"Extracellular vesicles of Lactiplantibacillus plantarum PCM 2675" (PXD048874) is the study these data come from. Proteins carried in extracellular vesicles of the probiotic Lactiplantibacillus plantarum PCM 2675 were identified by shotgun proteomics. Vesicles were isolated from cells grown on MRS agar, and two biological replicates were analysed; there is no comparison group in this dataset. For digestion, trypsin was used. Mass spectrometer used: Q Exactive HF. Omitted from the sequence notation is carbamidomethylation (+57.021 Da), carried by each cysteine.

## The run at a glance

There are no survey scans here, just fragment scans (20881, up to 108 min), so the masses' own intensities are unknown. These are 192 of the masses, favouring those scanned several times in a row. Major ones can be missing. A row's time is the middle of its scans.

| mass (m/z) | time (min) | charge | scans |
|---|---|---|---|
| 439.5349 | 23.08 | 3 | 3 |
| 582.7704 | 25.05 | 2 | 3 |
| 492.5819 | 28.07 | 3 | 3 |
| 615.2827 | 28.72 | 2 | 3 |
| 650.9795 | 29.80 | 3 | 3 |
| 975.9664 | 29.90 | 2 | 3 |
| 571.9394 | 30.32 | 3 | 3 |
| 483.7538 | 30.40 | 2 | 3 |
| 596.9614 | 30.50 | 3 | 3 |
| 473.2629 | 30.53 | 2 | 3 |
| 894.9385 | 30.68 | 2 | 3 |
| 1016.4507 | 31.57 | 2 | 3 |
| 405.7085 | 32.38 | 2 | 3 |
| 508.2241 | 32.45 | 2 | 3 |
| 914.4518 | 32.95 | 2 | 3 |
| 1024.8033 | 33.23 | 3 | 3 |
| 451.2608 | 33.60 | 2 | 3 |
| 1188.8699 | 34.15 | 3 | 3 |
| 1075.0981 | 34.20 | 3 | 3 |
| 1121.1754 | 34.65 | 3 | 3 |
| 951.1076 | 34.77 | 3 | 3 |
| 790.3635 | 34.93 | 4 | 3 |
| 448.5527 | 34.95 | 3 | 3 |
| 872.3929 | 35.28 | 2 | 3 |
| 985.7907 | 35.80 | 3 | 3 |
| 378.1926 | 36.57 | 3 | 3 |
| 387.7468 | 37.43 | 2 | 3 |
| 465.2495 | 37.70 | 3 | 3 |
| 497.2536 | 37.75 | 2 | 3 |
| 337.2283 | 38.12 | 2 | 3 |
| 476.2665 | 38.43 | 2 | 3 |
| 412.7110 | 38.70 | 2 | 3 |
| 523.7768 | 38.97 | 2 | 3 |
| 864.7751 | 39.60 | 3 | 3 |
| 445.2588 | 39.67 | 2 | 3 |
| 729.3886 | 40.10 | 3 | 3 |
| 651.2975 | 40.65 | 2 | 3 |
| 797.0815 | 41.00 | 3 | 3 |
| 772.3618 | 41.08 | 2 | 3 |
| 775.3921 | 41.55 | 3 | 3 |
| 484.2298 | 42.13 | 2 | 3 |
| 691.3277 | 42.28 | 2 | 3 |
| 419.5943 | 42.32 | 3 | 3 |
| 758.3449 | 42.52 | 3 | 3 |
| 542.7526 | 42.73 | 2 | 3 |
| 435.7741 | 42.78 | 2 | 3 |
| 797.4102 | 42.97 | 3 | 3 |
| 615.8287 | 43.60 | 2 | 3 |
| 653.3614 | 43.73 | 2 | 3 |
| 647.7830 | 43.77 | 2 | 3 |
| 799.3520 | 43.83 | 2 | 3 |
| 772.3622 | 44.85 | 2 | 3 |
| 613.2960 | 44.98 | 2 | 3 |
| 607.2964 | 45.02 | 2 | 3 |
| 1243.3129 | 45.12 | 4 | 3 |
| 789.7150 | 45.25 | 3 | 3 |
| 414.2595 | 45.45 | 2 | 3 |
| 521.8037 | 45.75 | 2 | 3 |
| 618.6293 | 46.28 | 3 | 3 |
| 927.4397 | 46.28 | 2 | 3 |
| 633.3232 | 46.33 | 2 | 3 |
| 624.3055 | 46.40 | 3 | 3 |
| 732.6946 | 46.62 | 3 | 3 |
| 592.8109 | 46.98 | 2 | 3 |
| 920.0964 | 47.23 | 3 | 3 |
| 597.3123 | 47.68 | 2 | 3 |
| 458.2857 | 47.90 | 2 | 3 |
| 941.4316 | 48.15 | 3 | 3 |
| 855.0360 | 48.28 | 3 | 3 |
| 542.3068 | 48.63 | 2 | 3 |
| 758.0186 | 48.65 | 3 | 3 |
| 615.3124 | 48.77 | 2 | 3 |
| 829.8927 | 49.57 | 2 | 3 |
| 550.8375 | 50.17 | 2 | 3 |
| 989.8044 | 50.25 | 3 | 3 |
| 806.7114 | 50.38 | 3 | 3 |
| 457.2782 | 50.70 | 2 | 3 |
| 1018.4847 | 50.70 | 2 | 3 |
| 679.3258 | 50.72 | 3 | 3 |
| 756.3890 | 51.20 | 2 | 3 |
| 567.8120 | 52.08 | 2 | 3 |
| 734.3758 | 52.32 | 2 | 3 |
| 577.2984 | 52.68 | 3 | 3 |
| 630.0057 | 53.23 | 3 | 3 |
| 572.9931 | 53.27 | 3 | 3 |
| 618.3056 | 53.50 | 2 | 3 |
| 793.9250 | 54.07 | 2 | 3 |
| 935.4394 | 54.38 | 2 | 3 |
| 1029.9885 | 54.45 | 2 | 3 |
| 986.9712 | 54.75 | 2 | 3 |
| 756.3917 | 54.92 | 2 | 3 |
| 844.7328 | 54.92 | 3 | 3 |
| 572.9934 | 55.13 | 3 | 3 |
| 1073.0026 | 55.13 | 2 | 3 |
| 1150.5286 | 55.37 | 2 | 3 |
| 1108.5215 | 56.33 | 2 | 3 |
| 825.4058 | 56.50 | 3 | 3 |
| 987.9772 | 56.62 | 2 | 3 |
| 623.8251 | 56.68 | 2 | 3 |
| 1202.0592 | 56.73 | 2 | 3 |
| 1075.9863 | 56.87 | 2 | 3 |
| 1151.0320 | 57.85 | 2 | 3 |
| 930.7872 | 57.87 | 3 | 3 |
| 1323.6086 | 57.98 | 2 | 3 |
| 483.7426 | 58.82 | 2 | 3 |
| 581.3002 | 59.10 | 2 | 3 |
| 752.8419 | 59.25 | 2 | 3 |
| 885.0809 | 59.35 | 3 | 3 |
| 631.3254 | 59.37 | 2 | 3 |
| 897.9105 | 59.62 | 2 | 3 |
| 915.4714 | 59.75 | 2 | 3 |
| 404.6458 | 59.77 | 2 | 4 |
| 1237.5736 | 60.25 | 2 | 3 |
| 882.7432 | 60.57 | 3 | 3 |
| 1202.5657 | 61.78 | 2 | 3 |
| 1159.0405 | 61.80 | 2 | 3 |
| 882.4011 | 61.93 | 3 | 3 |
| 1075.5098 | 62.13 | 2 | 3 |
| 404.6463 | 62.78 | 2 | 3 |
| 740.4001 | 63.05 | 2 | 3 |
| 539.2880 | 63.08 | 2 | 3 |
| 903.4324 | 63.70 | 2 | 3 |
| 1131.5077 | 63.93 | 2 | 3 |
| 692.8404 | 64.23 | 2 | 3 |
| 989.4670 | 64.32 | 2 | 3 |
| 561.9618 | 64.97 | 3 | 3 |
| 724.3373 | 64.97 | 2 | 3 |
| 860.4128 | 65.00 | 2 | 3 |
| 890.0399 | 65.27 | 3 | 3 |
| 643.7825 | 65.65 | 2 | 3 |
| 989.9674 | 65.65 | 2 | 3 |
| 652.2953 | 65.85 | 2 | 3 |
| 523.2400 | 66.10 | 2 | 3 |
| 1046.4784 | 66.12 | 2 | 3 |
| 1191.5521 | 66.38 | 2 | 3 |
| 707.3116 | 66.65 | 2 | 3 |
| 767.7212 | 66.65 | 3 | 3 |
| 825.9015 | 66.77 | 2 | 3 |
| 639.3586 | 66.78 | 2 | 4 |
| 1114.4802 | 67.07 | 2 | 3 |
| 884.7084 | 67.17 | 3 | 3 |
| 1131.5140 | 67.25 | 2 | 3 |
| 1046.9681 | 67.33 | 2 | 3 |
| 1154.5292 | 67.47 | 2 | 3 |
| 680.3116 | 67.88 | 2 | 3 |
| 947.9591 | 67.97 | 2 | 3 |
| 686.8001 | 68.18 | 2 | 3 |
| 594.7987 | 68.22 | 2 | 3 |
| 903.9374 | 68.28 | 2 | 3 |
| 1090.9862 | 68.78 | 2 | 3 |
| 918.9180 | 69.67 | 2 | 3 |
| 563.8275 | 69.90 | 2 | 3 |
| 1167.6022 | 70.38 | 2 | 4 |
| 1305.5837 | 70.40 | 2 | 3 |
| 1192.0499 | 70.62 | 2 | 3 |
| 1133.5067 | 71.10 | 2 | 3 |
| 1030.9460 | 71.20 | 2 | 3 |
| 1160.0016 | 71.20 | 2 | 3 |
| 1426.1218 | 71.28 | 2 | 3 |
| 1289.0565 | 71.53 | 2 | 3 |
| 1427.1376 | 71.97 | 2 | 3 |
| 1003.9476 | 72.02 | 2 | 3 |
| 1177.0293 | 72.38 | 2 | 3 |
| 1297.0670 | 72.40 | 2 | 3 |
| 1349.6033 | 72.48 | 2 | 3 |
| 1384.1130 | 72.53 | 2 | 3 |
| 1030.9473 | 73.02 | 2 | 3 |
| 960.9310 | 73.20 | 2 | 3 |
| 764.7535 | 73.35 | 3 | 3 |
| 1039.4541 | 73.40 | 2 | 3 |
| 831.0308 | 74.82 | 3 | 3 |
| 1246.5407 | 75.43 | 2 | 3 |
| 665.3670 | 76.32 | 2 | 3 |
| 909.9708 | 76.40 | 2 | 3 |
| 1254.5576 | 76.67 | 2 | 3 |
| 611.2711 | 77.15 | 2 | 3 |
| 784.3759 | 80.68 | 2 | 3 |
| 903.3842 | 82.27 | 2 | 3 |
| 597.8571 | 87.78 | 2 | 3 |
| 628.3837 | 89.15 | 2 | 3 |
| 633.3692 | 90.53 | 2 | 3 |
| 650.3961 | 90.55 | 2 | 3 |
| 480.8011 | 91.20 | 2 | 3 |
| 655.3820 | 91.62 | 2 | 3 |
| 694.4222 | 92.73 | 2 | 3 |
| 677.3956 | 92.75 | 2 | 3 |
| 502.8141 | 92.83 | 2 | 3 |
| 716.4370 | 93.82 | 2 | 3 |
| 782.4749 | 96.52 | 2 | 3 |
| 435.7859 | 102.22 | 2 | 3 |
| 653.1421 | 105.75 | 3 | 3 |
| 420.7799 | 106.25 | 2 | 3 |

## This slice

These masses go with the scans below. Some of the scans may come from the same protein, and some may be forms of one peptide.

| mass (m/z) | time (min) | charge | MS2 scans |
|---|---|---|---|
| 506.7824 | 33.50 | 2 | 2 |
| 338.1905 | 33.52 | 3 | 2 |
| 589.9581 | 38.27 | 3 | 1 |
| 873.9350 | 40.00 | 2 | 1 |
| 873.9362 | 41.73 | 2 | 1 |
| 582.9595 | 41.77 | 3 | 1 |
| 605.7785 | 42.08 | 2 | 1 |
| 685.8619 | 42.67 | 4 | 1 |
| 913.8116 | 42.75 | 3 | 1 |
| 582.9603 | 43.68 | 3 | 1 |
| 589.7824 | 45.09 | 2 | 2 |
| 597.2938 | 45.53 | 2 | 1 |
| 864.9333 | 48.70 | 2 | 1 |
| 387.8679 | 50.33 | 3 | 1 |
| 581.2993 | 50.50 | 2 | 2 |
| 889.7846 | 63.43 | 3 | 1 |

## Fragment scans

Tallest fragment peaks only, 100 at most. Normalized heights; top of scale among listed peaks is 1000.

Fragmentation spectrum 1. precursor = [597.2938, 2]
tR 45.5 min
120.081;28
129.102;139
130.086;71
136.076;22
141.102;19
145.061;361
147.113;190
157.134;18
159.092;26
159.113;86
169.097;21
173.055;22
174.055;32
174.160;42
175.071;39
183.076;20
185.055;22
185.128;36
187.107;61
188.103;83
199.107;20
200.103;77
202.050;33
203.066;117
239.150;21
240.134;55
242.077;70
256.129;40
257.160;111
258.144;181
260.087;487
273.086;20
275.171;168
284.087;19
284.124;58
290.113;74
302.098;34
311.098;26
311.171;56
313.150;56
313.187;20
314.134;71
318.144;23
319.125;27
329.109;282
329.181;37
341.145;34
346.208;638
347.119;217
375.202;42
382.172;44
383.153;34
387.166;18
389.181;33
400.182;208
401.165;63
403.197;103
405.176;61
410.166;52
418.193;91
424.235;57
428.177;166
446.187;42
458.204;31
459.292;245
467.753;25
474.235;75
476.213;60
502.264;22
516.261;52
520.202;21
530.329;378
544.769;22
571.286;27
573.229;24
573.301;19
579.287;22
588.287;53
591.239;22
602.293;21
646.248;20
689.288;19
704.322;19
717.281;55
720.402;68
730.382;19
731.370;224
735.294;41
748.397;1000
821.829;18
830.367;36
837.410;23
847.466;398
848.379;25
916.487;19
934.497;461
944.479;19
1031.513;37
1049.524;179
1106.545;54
Proposed peptide: SGDSVW[Dioxidation]AIAQK (prob. 0.90)
From: LysM peptidoglycan-binding domain-containing protein (JH395_02780, A0A165D9B9, Lactiplantibacillus plantarum)
Peak annotations: y(1)-H2O 129.102, y(1)-NH3 130.086, b(2) 145.061, y(1) 147.113, int(AI-CO) 157.134, immonium W 159.092, int(SV-CO) 159.113, int(SV-H2O) 169.097, int(GD) 173.055, int(DS-CO) 175.071, int(DS-H2O) 185.055, int(AI) 185.128, int(SV) 187.107, int(AQ) 200.103, int(DS) 203.066, b(3)-H2O 242.077, y(2)-H2O 257.160, y(2)-NH3 258.144, b(3) 260.087, y(2) 275.171, int(W[Dioxidation]A) 290.113, int(IAQ) 313.187, int(VW[Dioxidation]) 318.144, a(4) 319.125, b(4)-H2O 329.109, y(3)-NH3 329.181, y(3) 346.208, b(4) 347.119, int(SVW[Dioxidation]-H2O) 387.166, int(VW[Dioxidation]A) 389.181, int(W[Dioxidation]AI) 403.197, int(SVW[Dioxidation]) 405.176, a(5) 418.193, y(7)^2 424.235, b(5)-H2O 428.177, b(5) 446.187, y(4) 459.292, y(8)^2 467.753, int(W[Dioxidation]AIA) 474.235, int(SVW[Dioxidation]A) 476.213, int(VW[Dioxidation]AI) 502.264, y(9)-H2O^2 516.261, int(DSVW[Dioxidation]) 520.202, y(5) 530.329, y(10)-H2O^2 544.769, prec-H2O^2 588.287, b(6)-H2O 646.248, b(7)-H2O 717.281, y(6)-NH3 731.370, b(7) 735.294, y(6) 748.397, b(8)-H2O 830.367, y(7) 847.466, b(8) 848.379, y(8)-H2O 916.487, y(8) 934.497, y(9)-H2O 1031.513, y(9) 1049.524, y(10) 1106.545

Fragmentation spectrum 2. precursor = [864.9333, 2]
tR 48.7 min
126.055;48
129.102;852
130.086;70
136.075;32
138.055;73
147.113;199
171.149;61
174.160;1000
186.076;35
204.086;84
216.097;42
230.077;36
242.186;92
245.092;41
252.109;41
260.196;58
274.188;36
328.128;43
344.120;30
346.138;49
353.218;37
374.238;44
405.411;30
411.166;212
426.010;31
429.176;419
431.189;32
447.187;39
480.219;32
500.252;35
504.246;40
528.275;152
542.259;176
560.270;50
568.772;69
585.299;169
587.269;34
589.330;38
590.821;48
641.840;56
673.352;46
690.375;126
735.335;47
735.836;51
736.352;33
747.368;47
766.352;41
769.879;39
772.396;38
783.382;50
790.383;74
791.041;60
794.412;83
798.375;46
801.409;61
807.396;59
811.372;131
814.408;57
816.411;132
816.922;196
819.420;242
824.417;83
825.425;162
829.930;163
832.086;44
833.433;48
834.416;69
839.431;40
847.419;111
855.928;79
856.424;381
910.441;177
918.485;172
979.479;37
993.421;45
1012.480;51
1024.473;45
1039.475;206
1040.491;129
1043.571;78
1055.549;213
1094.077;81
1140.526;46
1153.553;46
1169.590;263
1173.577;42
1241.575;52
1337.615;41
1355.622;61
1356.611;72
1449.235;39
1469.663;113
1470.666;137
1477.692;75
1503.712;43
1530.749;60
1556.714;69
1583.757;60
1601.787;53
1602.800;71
Proposed peptide: FN[Ammonia-loss]TTINHVETTNNIK (prob. 0.75)
From: LysM peptidoglycan-binding domain-containing protein (JH395_02780, A0A165D9B9, Lactiplantibacillus plantarum), if the peptide is right
Peak annotations: y(1)-H2O 129.102, y(1)-NH3 130.086, y(1) 147.113, int(TN) 216.097, y(2)-H2O 242.186, b(2) 245.092, int(NH) 252.109, y(2) 260.196, b(3)-H2O 328.128, b(3) 346.138, y(3) 374.238, b(4)-H2O 429.176, int(TTNN) 431.189, b(4) 447.187, int(NHVE) 480.219, y(9)^2 528.275, b(5)-H2O 542.259, b(5) 560.270, y(10)^2 585.299, y(5) 589.330, y(11)^2 641.840, y(6)-NH3 673.352, y(6) 690.375, b(13)^2 735.335, b(13)^2 iso1 735.836, a(7) 783.382, y(7)-H2O 801.409, b(7) 811.372, y(7) 819.420, prec-H2O^2 855.928, prec-NH3^2 856.424, b(8) 910.441, y(8) 918.485, b(9) 1039.475, y(9) 1055.549, b(10) 1140.526, y(10) 1169.590, b(11) 1241.575, b(12)-H2O 1337.615, b(12) 1355.622, b(13) 1469.663, b(13) iso1 1470.666

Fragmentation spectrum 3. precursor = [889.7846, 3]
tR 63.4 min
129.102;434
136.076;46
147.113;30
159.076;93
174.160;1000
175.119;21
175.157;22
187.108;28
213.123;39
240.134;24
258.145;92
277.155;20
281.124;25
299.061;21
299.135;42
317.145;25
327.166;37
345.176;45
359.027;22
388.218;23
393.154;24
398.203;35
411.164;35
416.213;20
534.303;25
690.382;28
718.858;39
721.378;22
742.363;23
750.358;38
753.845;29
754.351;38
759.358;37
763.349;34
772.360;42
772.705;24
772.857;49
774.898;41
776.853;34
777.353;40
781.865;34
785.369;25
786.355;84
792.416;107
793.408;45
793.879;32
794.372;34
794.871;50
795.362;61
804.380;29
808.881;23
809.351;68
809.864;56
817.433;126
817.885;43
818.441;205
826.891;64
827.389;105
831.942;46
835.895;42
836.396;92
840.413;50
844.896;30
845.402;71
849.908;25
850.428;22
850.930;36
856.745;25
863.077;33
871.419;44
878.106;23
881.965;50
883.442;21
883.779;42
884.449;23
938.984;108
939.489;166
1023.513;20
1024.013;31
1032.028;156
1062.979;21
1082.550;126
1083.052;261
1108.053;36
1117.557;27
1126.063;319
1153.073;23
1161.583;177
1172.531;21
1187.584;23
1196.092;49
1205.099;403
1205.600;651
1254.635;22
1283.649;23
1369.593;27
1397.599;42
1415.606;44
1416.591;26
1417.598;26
Proposed peptide: TGVSASTWNTIITRESNWQPYVR at M+1 (prob. 0.99)
From: LysM peptidoglycan-binding domain-containing protein (JH395_02780, A0A165D9B9, Lactiplantibacillus plantarum)
Peak annotations: immonium Y 136.076, b(2) 159.076, y(1) 175.119, b(3)-H2O 240.134, b(3) 258.145, b(4)-H2O 327.166, b(4) 345.176, a(5) 388.218, b(5)-H2O 398.203, b(5) 416.213, y(4) 534.303, b(8)-H2O 772.360, y(12)^2 774.898, y(14)^2 881.965, prec-H2O^3 883.442, prec-NH3^3 883.779, y(15)^2 938.984, y(15)^2 iso1 939.489, y(16)-NH3^2 1023.513, y(16)-NH3^2 iso1 1024.013, y(16)^2 1032.028, y(17)^2 1082.550, y(17)^2 iso1 1083.052, y(18)-NH3^2 1117.557, y(18)^2 1126.063, y(19)-NH3^2 1153.073, y(19)^2 1161.583, y(20)-H2O^2 1196.092, y(20)^2 1205.099, y(20)^2 iso1 1205.600, y(21)^2 1254.635

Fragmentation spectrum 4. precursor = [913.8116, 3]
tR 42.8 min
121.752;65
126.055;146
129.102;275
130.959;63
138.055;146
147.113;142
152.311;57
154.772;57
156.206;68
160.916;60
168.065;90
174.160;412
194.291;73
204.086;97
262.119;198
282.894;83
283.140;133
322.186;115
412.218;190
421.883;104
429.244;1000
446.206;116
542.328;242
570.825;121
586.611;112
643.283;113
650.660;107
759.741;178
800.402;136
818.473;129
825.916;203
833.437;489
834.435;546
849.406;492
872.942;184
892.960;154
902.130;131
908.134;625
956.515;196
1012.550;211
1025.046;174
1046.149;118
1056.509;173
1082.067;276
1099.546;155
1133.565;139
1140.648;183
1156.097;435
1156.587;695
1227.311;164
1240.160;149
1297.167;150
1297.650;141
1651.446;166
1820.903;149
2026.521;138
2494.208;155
Proposed peptide: FNTTINHVETTNNIKGHYILPGQK (prob. 0.99)
From: LysM peptidoglycan-binding domain-containing protein (JH395_02780, A0A165D9B9, Lactiplantibacillus plantarum)
Peak annotations: y(1)-H2O 129.102, y(1) 147.113, b(2) 262.119, int(PGQ) 283.140, y(4)-NH3 412.218, y(4) 429.244, b(4)-H2O 446.206, y(5) 542.328, y(10)^2 570.825, b(14)^2 800.402, y(7) 818.473, b(16)^2 892.960, prec-NH3^3 908.134, y(17)^2 956.515, y(9) 1012.550, y(18)^2 1025.046, b(9) 1056.509, y(19)^2 1082.067, b(19)^2 1099.546, y(10) 1140.648, b(20)^2 1156.097, b(23)^2 1297.167

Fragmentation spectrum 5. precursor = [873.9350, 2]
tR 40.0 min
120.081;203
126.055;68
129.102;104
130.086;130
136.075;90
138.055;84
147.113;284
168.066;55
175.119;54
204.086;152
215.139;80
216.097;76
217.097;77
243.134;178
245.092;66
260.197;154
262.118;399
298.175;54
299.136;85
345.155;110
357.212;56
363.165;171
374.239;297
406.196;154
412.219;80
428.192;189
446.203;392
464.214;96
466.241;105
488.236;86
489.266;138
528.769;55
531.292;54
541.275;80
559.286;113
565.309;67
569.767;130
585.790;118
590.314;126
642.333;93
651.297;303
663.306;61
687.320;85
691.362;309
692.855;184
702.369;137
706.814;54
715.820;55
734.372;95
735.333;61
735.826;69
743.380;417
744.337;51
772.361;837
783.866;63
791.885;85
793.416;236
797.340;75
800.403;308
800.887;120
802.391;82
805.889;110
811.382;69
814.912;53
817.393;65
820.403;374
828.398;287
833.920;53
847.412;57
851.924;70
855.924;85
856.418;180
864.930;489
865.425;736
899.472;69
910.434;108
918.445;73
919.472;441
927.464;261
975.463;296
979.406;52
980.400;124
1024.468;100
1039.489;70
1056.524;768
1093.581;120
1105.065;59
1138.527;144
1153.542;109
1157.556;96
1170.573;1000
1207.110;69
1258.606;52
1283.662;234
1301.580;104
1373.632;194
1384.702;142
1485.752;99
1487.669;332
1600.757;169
Compared with scan 4, this peptide measures about 992.56 Da lighter. The peaks in common include that scan's b(2) and y(1). Moved by the same mass, divided by the ion's charge: that scan's b(23)^2 to 800.887 (b(14)^2 here), y(19)^2 to 585.790 (y(10)^2 here).
Proposed peptide: FNTTINHVETTN[Deamidated]NIK (prob. 0.99)
From: LysM peptidoglycan-binding domain-containing protein (JH395_02780, A0A165D9B9, Lactiplantibacillus plantarum)
Peak annotations: immonium F 120.081, y(1)-H2O 129.102, y(1)-NH3 130.086, y(1) 147.113, int(TI) 215.139, int(NT) 216.097, b(2)-NH3 245.092, y(2) 260.197, b(2) 262.118, b(3)-H2O 345.155, y(3)-NH3 357.212, b(3) 363.165, y(3) 374.239, b(4)-H2O 446.203, b(4) 464.214, int(TINH) 466.241, y(4) 489.266, b(5)-H2O 559.286, y(10)^2 585.790, y(5) 590.314, y(11)^2 642.333, b(12)^2 687.320, y(6) 691.362, y(12)^2 692.855, y(13)-H2O^2 734.372, b(13)-H2O^2 735.333, b(13)-NH3^2 735.826, y(13)^2 743.380, b(13)^2 744.337, b(14)-H2O^2 791.885, y(14)^2 800.403, b(14)^2 800.887, y(7)-H2O 802.391, y(7) 820.403, b(7) 828.398, prec-H2O^2 864.930, prec-NH3^2 865.425, a(8) 899.472, b(8)-NH3 910.434, y(8) 919.472, b(8) 927.464, b(9)-NH3 1039.489, y(10)-NH3 1153.542, b(10) 1157.556, y(10) 1170.573, b(11) 1258.606, y(11) 1283.662, b(12) 1373.632, y(12) 1384.702, y(13) 1485.752, b(13) 1487.669, b(14) 1600.757

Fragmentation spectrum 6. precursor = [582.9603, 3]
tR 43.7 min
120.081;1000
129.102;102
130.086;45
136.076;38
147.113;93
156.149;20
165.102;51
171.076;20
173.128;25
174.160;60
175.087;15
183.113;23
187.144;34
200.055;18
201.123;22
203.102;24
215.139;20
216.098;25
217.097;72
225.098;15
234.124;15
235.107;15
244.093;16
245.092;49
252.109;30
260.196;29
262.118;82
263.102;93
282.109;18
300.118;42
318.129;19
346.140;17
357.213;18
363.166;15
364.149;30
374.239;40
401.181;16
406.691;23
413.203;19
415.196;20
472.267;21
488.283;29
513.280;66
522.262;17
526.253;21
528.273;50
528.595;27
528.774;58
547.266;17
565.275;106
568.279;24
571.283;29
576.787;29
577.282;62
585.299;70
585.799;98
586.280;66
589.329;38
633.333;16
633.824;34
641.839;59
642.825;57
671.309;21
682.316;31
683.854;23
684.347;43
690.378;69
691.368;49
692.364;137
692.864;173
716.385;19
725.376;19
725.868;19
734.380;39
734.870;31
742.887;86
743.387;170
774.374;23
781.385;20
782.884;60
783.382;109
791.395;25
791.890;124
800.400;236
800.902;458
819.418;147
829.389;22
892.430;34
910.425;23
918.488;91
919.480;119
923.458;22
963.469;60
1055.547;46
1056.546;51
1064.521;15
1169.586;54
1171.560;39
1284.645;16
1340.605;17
The same neutral mass as scan 5, at another charge, but 4 min later. A modification may sit on another residue here, which would move the fragments between the two sites. Recurring here: that scan's y(1), y(2), y(3) and y(14)^2.
Proposed peptide: FN[Deamidated]TTINHVETTNNIK (prob. 0.95)
From: LysM peptidoglycan-binding domain-containing protein (JH395_02780, A0A165D9B9, Lactiplantibacillus plantarum)
Peak annotations: immonium F 120.081, y(1)-H2O 129.102, y(1)-NH3 130.086, y(1) 147.113, int(TI-CO) 187.144, int(TT) 203.102, int(TI) 215.139, int(TN) 216.098, a(2) 235.107, b(2)-H2O 245.092, int(NH) 252.109, y(2) 260.196, b(2) 263.102, int(N[Deamidated]TT-H2O) 300.118, int(N[Deamidated]TT) 318.129, b(3)-H2O 346.140, y(3)-NH3 357.213, b(3) 364.149, y(3) 374.239, b(7)^2 415.196, y(4) 488.283, y(9)^2 528.273, y(9)^2 iso1 528.774, y(10)-NH3^2 576.787, prec-NH3^3 577.282, y(10)^2 585.299, y(10)^2 iso1 585.799, y(5) 589.329, y(11)-NH3^2 633.333, y(11)^2 641.839, y(12)-NH3^2 683.854, y(6) 690.378, y(12)^2 692.364, y(12)^2 iso1 692.864, y(13)-NH3^2 734.380, y(13)^2 742.887, y(14)-H2O^2 791.395, y(14)^2 800.400, y(7) 819.418, b(7) 829.389, y(8) 918.488, y(9) 1055.547, y(9) iso1 1056.546, y(10) 1169.586

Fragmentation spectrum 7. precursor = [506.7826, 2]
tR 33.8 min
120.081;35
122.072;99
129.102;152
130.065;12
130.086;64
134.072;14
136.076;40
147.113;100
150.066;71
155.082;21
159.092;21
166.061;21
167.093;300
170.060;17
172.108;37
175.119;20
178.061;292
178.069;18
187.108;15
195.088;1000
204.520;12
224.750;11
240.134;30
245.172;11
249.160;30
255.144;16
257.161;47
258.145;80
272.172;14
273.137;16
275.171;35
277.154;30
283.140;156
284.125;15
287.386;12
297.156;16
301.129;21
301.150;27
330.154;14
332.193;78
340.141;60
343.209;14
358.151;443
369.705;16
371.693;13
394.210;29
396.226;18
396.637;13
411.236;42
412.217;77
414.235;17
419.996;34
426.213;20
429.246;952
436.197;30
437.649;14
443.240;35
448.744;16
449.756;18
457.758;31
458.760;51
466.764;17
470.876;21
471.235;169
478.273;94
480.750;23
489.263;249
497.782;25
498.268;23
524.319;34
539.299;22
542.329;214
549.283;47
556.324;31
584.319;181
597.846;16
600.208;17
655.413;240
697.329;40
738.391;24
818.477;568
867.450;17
Against scan 4, the neutral mass is about 1726.86 Da lighter. Shared peaks include that scan's y(1), y(4), y(5) and y(7).
Proposed peptide: GHYILPGQK (prob. 0.99)
From: LysM peptidoglycan-binding domain-containing protein (JH395_02780, A0A165D9B9, Lactiplantibacillus plantarum)
Peak annotations: y(1)-H2O 129.102, y(1)-NH3 130.086, immonium Y 136.076, y(1) 147.113, int(PG) 155.082, a(2) 167.093, b(2) 195.088, int(YI-CO) 249.160, y(2)-H2O 257.161, y(2)-NH3 258.145, int(HY-CO) 273.137, y(2) 275.171, int(YI) 277.154, int(PGQ) 283.140, int(HY) 301.129, a(3) 330.154, y(3) 332.193, b(3)-H2O 340.141, b(3) 358.151, b(7)^2 369.705, int(LPGQ) 396.226, y(4)-H2O 411.236, y(4)-NH3 412.217, y(4) 429.246, a(4) 443.240, b(4) 471.235, y(8)^2 478.273, prec-H2O^2 497.782, prec-NH3^2 498.268, y(5) 542.329, a(5) 556.324, b(5) 584.319, y(6) 655.413, b(7) 738.391, y(7) 818.477

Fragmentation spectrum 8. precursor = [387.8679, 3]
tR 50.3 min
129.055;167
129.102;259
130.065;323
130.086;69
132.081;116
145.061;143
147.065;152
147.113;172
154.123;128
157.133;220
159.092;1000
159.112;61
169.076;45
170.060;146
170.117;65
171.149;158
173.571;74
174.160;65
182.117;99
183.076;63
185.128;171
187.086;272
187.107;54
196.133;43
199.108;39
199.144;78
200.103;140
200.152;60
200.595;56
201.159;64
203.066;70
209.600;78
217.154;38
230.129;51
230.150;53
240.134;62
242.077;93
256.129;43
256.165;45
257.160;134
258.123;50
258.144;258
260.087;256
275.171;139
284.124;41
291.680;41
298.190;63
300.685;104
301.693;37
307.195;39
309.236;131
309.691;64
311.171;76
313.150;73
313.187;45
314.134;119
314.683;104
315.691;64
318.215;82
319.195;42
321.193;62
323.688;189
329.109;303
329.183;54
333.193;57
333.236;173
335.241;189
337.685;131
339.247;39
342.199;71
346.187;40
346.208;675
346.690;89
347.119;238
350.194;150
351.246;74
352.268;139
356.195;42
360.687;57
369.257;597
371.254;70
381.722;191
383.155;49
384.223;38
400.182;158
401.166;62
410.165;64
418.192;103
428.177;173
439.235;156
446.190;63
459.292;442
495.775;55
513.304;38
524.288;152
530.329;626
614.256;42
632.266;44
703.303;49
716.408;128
Against scan 1, the neutral mass is about 31.99 Da lighter. Shared peaks include scan 1's b(3), b(4), b(5), y(1), y(2), y(3), y(4) and y(5). Moved by the same mass: scan 1's b(7) to 703.303, y(6) to 716.408.
Proposed peptide: SGDSVWAIAQK (prob. 0.99)
From: LysM peptidoglycan-binding domain-containing protein (JH395_02780, A0A165D9B9, Lactiplantibacillus plantarum)
Peak annotations: y(1)-H2O 129.102, y(1)-NH3 130.086, b(2) 145.061, y(1) 147.113, int(AI-CO) 157.133, immonium W 159.092, int(SV-CO) 159.112, int(AI) 185.128, int(SV) 187.107, int(AQ) 200.103, int(DS) 203.066, int(WA-CO) 230.129, y(4)^2 230.150, b(3)-H2O 242.077, int(AIA) 256.165, y(2)-H2O 257.160, int(WA) 258.123, y(2)-NH3 258.144, b(3) 260.087, y(2) 275.171, int(IAQ) 313.187, b(4)-H2O 329.109, y(3)-NH3 329.183, y(3) 346.208, b(4) 347.119, y(6)-NH3^2 350.194, int(AIAQ) 384.223, a(5) 418.192, b(5)-H2O 428.177, b(5) 446.190, y(4) 459.292, y(5)-NH3 513.304, y(5) 530.329, b(6)-H2O 614.256, b(6) 632.266, b(7) 703.303, y(6) 716.408

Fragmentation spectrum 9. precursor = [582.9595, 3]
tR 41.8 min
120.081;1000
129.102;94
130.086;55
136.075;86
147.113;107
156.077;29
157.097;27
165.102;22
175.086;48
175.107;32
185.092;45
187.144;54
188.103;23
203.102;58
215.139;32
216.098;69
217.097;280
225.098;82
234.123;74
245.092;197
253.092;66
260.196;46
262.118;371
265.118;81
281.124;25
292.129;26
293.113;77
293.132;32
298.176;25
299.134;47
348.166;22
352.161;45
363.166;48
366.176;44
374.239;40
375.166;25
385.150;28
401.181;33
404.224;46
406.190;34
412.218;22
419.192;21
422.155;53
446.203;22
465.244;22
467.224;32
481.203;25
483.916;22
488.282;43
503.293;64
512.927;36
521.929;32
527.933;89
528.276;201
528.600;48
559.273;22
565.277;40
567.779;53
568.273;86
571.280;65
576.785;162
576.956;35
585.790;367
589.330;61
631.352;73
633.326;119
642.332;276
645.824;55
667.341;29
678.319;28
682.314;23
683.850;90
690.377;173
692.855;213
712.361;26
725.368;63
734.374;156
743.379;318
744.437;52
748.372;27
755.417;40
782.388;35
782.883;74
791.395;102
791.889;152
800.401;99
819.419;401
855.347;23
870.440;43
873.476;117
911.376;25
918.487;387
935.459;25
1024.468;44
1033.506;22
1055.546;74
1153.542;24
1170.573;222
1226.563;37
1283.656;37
The same neutral mass as scan 5, in a different charge state, but 2 min later. A modification may sit on another residue here, which would move the fragments between the two sites. The peaks in common include scan 5's y(3), y(10), y(10)^2, y(11), y(11)^2, y(12)^2, y(13)^2 and y(14)^2.
Proposed peptide: FNTTIN[Deamidated]HVETTNNIK (prob. 0.99)
From: LysM peptidoglycan-binding domain-containing protein (JH395_02780, A0A165D9B9, Lactiplantibacillus plantarum)
Peak annotations: immonium F 120.081, y(1)-H2O 129.102, y(1)-NH3 130.086, y(1) 147.113, int(TT-CO) 175.107, int(TT-H2O) 185.092, int(TI-CO) 187.144, int(NT-CO) 188.103, int(TT) 203.102, int(TI) 215.139, int(NT) 216.098, int(N[Deamidated]H-CO) 225.098, a(2) 234.123, b(2)-NH3 245.092, int(N[Deamidated]H) 253.092, y(2) 260.196, b(2) 262.118, int(N[Deamidated]HV) 352.161, b(3) 363.166, int(IN[Deamidated]H) 366.176, y(3) 374.239, b(7)-H2O^2 406.190, b(4)-H2O 446.203, int(IN[Deamidated]HV) 465.244, int(TIN[Deamidated]H) 467.224, int(N[Deamidated]HVE) 481.203, y(4) 488.282, y(9)^2 528.276, y(10)-H2O^2 576.785, prec-H2O^3 576.956, y(10)^2 585.790, y(5) 589.330, y(11)-H2O^2 633.326, y(11)^2 642.332, b(12)-H2O^2 678.319, y(12)-H2O^2 683.850, y(6) 690.377, y(12)^2 692.855, y(13)-H2O^2 734.374, y(13)^2 743.379, y(14)-H2O^2 791.395, y(14)^2 800.401, y(7) 819.419, y(8) 918.487, y(9) 1055.546, y(10)-NH3 1153.542, y(10) 1170.573, y(11) 1283.656

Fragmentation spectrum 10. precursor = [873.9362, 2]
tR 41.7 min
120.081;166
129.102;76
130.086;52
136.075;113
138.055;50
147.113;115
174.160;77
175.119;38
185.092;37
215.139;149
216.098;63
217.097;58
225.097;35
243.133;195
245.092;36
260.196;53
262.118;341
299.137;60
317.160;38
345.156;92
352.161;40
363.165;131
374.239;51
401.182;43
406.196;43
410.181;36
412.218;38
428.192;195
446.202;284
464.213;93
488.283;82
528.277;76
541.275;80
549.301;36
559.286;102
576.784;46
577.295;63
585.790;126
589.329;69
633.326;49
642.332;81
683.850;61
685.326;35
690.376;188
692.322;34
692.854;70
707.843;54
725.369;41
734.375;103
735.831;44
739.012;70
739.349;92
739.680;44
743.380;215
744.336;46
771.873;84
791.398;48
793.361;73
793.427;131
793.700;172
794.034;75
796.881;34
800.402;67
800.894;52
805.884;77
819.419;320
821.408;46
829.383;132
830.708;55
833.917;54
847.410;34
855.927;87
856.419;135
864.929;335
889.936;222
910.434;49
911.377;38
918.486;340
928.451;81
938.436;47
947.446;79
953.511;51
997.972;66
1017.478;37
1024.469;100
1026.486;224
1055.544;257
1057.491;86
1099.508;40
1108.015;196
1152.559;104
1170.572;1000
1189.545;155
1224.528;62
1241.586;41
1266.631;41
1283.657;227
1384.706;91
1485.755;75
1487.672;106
The same neutral mass as scan 9, in a different charge state and at about the same time. The peaks in common include that scan's y(9)^2, y(10), y(10)^2, y(11), y(11)^2, y(12)^2, y(13)^2 and y(14)^2.
Proposed peptide: FNTTIN[Deamidated]HVETTNNIK (prob. 0.99)
From: LysM peptidoglycan-binding domain-containing protein (JH395_02780, A0A165D9B9, Lactiplantibacillus plantarum)
Peak annotations: immonium F 120.081, y(1)-H2O 129.102, y(1)-NH3 130.086, y(1) 147.113, int(TI) 215.139, int(NT) 216.098, b(2)-NH3 245.092, y(2) 260.196, b(2) 262.118, b(3)-H2O 345.156, int(N[Deamidated]HV) 352.161, b(3) 363.165, y(3) 374.239, b(4)-H2O 446.202, b(4) 464.213, y(4) 488.283, y(9)^2 528.277, a(5) 549.301, b(5)-H2O 559.286, y(10)-H2O^2 576.784, b(5) 577.295, y(10)^2 585.790, y(5) 589.329, y(11)-H2O^2 633.326, y(11)^2 642.332, y(12)-H2O^2 683.850, y(6) 690.376, b(6) 692.322, y(12)^2 692.854, y(13)-H2O^2 734.375, b(13)-NH3^2 735.831, y(13)^2 743.380, b(13)^2 744.336, y(14)-H2O^2 791.398, y(14)^2 800.402, y(7) 819.419, b(7) 829.383, prec-H2O^2 864.929, b(8)-H2O 910.434, y(8) 918.486, b(8) 928.451, y(9) 1055.544, b(9) 1057.491, y(10)-H2O 1152.559, y(10) 1170.572, b(11)-H2O 1241.586, y(11)-NH3 1266.631, y(11) 1283.657, y(12) 1384.706, y(13) 1485.755, b(13) 1487.672

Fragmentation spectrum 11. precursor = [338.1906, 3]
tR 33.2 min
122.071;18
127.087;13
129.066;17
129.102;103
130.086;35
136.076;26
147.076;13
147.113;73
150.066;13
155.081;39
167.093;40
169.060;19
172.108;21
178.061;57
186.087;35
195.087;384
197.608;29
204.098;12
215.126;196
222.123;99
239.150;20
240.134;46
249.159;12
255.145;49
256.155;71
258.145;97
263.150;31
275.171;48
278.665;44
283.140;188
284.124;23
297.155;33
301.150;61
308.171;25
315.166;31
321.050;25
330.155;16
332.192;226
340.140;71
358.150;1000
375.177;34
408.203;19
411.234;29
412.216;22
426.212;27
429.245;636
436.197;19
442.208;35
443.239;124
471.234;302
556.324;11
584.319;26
The same neutral mass as scan 7, in a different charge state. Shared peaks include scan 7's b(2), b(3), b(4), b(5), y(1), y(2), y(3) and y(4).
Proposed peptide: GHYILPGQK (prob. 0.99)
From: LysM peptidoglycan-binding domain-containing protein (JH395_02780, A0A165D9B9, Lactiplantibacillus plantarum)
Peak annotations: int(PG-CO) 127.087, y(1)-H2O 129.102, y(1)-NH3 130.086, immonium Y 136.076, y(1) 147.113, int(PG) 155.081, a(2) 167.093, int(GQ) 186.087, b(2) 195.087, y(4)^2 215.126, y(2)-NH3 258.145, y(2) 275.171, int(PGQ) 283.140, y(3)-NH3 315.166, a(3) 330.155, y(3) 332.192, b(3)-H2O 340.140, b(3) 358.150, y(4)-H2O 411.234, y(4)-NH3 412.216, y(4) 429.245, a(4) 443.239, b(4) 471.234, a(5) 556.324, b(5) 584.319

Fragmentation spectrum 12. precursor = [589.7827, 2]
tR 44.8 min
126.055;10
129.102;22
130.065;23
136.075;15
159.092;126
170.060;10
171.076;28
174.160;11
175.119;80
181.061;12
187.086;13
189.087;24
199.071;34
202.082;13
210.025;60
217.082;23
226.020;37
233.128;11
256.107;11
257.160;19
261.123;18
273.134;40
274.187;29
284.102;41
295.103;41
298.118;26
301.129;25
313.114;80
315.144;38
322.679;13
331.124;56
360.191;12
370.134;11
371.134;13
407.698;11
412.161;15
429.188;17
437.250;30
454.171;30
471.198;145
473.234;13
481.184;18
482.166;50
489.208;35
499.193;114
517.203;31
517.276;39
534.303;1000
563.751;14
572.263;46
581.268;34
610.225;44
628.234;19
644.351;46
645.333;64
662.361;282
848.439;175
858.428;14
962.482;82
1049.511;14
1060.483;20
Proposed peptide: ESNWQPYVR (prob. 0.99)
From: LysM peptidoglycan-binding domain-containing protein (JH395_02780, A0A165D9B9, Lactiplantibacillus plantarum)
Peak annotations: immonium Y 136.075, immonium W 159.092, y(1) 175.119, a(2) 189.087, b(2)-H2O 199.071, int(SN) 202.082, b(2) 217.082, int(PY-CO) 233.128, y(2)-NH3 257.160, int(PY) 261.123, int(NW-CO) 273.134, y(2) 274.187, int(NW) 301.129, b(3)-H2O 313.114, int(WQ) 315.144, b(3) 331.124, int(PYV) 360.191, int(NWQ) 429.188, y(3) 437.250, y(7)-NH3^2 473.234, a(4) 489.208, b(4)-H2O 499.193, b(4) 517.203, y(4)-NH3 517.276, y(4) 534.303, prec-NH3^2 581.268, b(5)-NH3 628.234, y(5)-NH3 645.333, y(5) 662.361, y(6) 848.439, y(7) 962.482, y(8) 1049.511

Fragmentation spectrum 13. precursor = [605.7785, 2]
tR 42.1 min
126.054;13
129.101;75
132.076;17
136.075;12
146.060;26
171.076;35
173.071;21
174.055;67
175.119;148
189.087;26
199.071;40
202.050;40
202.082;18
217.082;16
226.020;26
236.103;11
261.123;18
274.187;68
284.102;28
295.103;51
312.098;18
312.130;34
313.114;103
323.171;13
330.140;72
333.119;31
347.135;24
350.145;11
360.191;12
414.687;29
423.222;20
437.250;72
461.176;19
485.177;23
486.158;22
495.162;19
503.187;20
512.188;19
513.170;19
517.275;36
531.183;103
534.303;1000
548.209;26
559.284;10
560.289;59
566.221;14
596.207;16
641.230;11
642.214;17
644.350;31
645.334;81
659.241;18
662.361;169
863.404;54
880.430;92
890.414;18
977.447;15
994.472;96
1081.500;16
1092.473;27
Compared with scan 12, the neutral mass is about 31.99 Da heavier. Shared peaks include that scan's b(2), y(1), y(2), y(3), y(4) and y(5). Shifted by that mass: that scan's y(6) to 880.430, y(7) to 994.472, y(8) to 1081.500.
Proposed peptide: ESNW[Dioxidation]QPYVR (prob. 0.90)
From: LysM peptidoglycan-binding domain-containing protein (JH395_02780, A0A165D9B9, Lactiplantibacillus plantarum)
Peak annotations: immonium Y 136.075, y(1) 175.119, a(2) 189.087, b(2)-H2O 199.071, int(SN) 202.082, b(2) 217.082, int(PY) 261.123, y(2) 274.187, b(3)-H2O 313.114, y(5)-NH3^2 323.171, int(NW[Dioxidation]) 333.119, int(W[Dioxidation]Q) 347.135, int(PYV) 360.191, y(3) 437.250, int(NW[Dioxidation]Q) 461.176, y(4)-NH3 517.275, b(4)-H2O 531.183, y(4) 534.303, int(SNW[Dioxidation]Q) 548.209, y(5)-NH3 645.334, b(5)-H2O 659.241, y(5) 662.361, y(6)-NH3 863.404, y(6) 880.430, y(7)-NH3 977.447, y(7) 994.472, y(8) 1081.500

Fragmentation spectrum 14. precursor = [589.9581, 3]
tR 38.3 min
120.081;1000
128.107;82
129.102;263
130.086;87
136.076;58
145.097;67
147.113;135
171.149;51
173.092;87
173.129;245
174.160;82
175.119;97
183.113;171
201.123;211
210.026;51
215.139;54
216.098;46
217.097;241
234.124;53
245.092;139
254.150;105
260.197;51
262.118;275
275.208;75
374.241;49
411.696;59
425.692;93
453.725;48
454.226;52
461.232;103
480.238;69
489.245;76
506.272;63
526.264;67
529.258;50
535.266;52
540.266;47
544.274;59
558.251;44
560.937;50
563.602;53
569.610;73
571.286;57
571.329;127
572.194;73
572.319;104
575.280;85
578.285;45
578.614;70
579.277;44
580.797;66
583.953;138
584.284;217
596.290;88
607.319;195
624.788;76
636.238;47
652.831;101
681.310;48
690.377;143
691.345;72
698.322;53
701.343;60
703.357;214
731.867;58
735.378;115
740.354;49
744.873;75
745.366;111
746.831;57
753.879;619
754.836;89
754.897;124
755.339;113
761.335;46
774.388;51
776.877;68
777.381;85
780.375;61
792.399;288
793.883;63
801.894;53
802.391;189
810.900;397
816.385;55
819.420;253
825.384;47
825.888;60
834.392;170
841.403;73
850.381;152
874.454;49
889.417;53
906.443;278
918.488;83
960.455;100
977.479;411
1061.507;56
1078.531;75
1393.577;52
Proposed peptide: unassigned

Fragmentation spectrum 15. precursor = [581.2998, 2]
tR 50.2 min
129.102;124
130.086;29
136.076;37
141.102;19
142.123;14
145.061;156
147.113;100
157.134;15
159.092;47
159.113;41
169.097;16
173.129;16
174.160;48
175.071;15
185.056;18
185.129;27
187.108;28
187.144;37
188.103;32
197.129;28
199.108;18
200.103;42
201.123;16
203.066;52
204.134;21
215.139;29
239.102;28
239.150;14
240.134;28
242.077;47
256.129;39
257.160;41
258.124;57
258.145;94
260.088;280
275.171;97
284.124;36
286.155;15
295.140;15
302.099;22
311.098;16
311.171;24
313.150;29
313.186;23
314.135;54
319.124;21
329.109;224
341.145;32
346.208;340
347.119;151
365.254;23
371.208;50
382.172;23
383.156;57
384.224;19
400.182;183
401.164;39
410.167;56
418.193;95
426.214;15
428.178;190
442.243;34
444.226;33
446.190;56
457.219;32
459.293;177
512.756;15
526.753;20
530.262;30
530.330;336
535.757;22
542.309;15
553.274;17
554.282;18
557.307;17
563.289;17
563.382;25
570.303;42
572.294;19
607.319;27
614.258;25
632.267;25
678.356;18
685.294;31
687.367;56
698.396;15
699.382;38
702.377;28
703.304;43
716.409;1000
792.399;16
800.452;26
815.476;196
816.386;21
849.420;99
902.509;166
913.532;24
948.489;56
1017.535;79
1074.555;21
The same neutral mass as scan 8, at another charge and at about the same time. Shared peaks include that scan's b(6), b(7), y(1), y(2), y(3), y(4), y(5) and y(6).
Proposed peptide: SGDSVWAIAQK (prob. 0.99)
From: LysM peptidoglycan-binding domain-containing protein (JH395_02780, A0A165D9B9, Lactiplantibacillus plantarum)
Peak annotations: y(1)-H2O 129.102, y(1)-NH3 130.086, b(2) 145.061, y(1) 147.113, int(AI-CO) 157.134, immonium W 159.092, int(SV-CO) 159.113, int(SV-H2O) 169.097, int(DS-CO) 175.071, int(DS-H2O) 185.056, int(AI) 185.129, int(SV) 187.108, int(AQ) 200.103, int(DS) 203.066, b(3)-H2O 242.077, y(2)-H2O 257.160, int(WA) 258.124, y(2)-NH3 258.145, b(3) 260.088, y(2) 275.171, int(VW) 286.155, int(IAQ) 313.186, a(4) 319.124, b(4)-H2O 329.109, y(3) 346.208, b(4) 347.119, int(WAI) 371.208, int(AIAQ) 384.224, a(5) 418.193, b(5)-H2O 428.178, int(WAIA) 442.243, int(SVWA) 444.226, b(5) 446.190, y(4) 459.293, y(5) 530.330, prec-H2O^2 572.294, b(6)-H2O 614.258, b(6) 632.267, b(7)-H2O 685.294, y(6)-NH3 699.382, b(7) 703.304, y(6) 716.409, y(7) 815.476, b(8) 816.386, y(8) 902.509, y(9) 1017.535, y(10) 1074.555

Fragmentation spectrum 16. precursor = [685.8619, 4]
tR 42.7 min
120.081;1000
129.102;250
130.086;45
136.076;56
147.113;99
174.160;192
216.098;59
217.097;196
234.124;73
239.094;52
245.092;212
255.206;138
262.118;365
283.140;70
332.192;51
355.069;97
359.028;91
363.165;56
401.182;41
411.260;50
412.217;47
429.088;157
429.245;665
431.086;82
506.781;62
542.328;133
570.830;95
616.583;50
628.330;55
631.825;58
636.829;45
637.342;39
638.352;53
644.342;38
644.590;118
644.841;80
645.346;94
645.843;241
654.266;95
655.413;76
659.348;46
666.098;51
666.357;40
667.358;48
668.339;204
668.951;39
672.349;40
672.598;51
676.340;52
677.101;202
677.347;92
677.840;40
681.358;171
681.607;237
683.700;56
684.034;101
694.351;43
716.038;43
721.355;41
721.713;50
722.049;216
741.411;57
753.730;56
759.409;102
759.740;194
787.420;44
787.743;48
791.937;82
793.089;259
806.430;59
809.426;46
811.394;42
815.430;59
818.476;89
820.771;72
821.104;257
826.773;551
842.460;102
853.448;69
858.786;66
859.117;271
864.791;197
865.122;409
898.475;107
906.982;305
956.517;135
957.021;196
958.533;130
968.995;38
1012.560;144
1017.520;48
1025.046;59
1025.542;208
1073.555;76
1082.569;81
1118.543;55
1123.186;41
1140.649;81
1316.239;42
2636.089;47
Proposed peptide: FNTTINHVETTNNIKGHYILPGQK at M+1 (prob. 0.98)
From: LysM peptidoglycan-binding domain-containing protein (JH395_02780, A0A165D9B9, Lactiplantibacillus plantarum)
Peak annotations: immonium F 120.081, y(1)-H2O 129.102, y(1)-NH3 130.086, immonium Y 136.076, y(1) 147.113, int(NT) 216.098, a(2) 234.124, b(2)-NH3 245.092, b(2) 262.118, int(PGQ) 283.140, y(3) 332.192, b(3) 363.165, y(4)-NH3 412.217, y(4) 429.245, y(9)^2 506.781, y(5) 542.328, y(10)^2 570.830, y(6) 655.413, prec-NH3^4 681.358, prec-NH3^4 iso1 681.607, y(18)^3 683.700, y(18)^3 iso1 684.034, y(19)^3 721.713, y(19)^3 iso1 722.049, y(13)^2 741.411, y(20)^3 759.409, y(20)^3 iso1 759.740, y(14)^2 791.937, y(21)^3 793.089, y(7) 818.476, y(22)^3 826.773, y(15)^2 842.460, y(23)^3 864.791, y(23)^3 iso1 865.122, y(16)-NH3^2 898.475, y(16)^2 906.982, y(17)^2 956.517, y(17)^2 iso1 957.021, y(9) 1012.560, y(18)^2 1025.046, y(18)^2 iso1 1025.542, y(19)-NH3^2 1073.555, y(10) 1140.649

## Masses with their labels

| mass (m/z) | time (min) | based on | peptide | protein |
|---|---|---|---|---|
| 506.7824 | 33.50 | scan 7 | GHYILPGQK | LysM peptidoglycan-binding domain-containing protein (A0A165D9B9) |
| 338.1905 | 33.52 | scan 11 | GHYILPGQK | LysM peptidoglycan-binding domain-containing protein (A0A165D9B9) |
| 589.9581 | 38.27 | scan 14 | unknown | - |
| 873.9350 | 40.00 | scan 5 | FNTTINHVETTN[Deamidated]NIK | LysM peptidoglycan-binding domain-containing protein (A0A165D9B9) |
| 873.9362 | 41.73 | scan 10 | FNTTIN[Deamidated]HVETTNNIK | LysM peptidoglycan-binding domain-containing protein (A0A165D9B9) |
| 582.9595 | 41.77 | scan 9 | FNTTIN[Deamidated]HVETTNNIK | LysM peptidoglycan-binding domain-containing protein (A0A165D9B9) |
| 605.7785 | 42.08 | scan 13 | ESNW[Dioxidation]QPYVR | LysM peptidoglycan-binding domain-containing protein (A0A165D9B9) |
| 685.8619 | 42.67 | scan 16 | FNTTINHVETTNNIKGHYILPGQK at M+1 | LysM peptidoglycan-binding domain-containing protein (A0A165D9B9) |
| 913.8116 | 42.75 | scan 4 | FNTTINHVETTNNIKGHYILPGQK | LysM peptidoglycan-binding domain-containing protein (A0A165D9B9) |
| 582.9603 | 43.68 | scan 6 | FN[Deamidated]TTINHVETTNNIK | LysM peptidoglycan-binding domain-containing protein (A0A165D9B9) |
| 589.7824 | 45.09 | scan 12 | ESNWQPYVR | LysM peptidoglycan-binding domain-containing protein (A0A165D9B9) |
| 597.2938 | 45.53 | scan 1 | SGDSVW[Dioxidation]AIAQK | LysM peptidoglycan-binding domain-containing protein (A0A165D9B9) |
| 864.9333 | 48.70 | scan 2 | FN[Ammonia-loss]TTINHVETTNNIK (uncertain) | LysM peptidoglycan-binding domain-containing protein (A0A165D9B9), if the peptide is right |
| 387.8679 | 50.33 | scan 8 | SGDSVWAIAQK | LysM peptidoglycan-binding domain-containing protein (A0A165D9B9) |
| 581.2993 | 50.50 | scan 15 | SGDSVWAIAQK | LysM peptidoglycan-binding domain-containing protein (A0A165D9B9) |
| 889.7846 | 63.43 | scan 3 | TGVSASTWNTIITRESNWQPYVR at M+1 | LysM peptidoglycan-binding domain-containing protein (A0A165D9B9) |

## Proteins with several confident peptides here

- Scans 1, 3, 4, 5, 6, 7, 8, 9, 10, 11, 12, 13, 15 and 16: 6 peptides of LysM peptidoglycan-binding domain-containing protein (JH395_02780, A0A165D9B9, Lactiplantibacillus plantarum). These scans cover residues 36-70 and 141-163 of its 204 residues. Scan 2 may belong here too.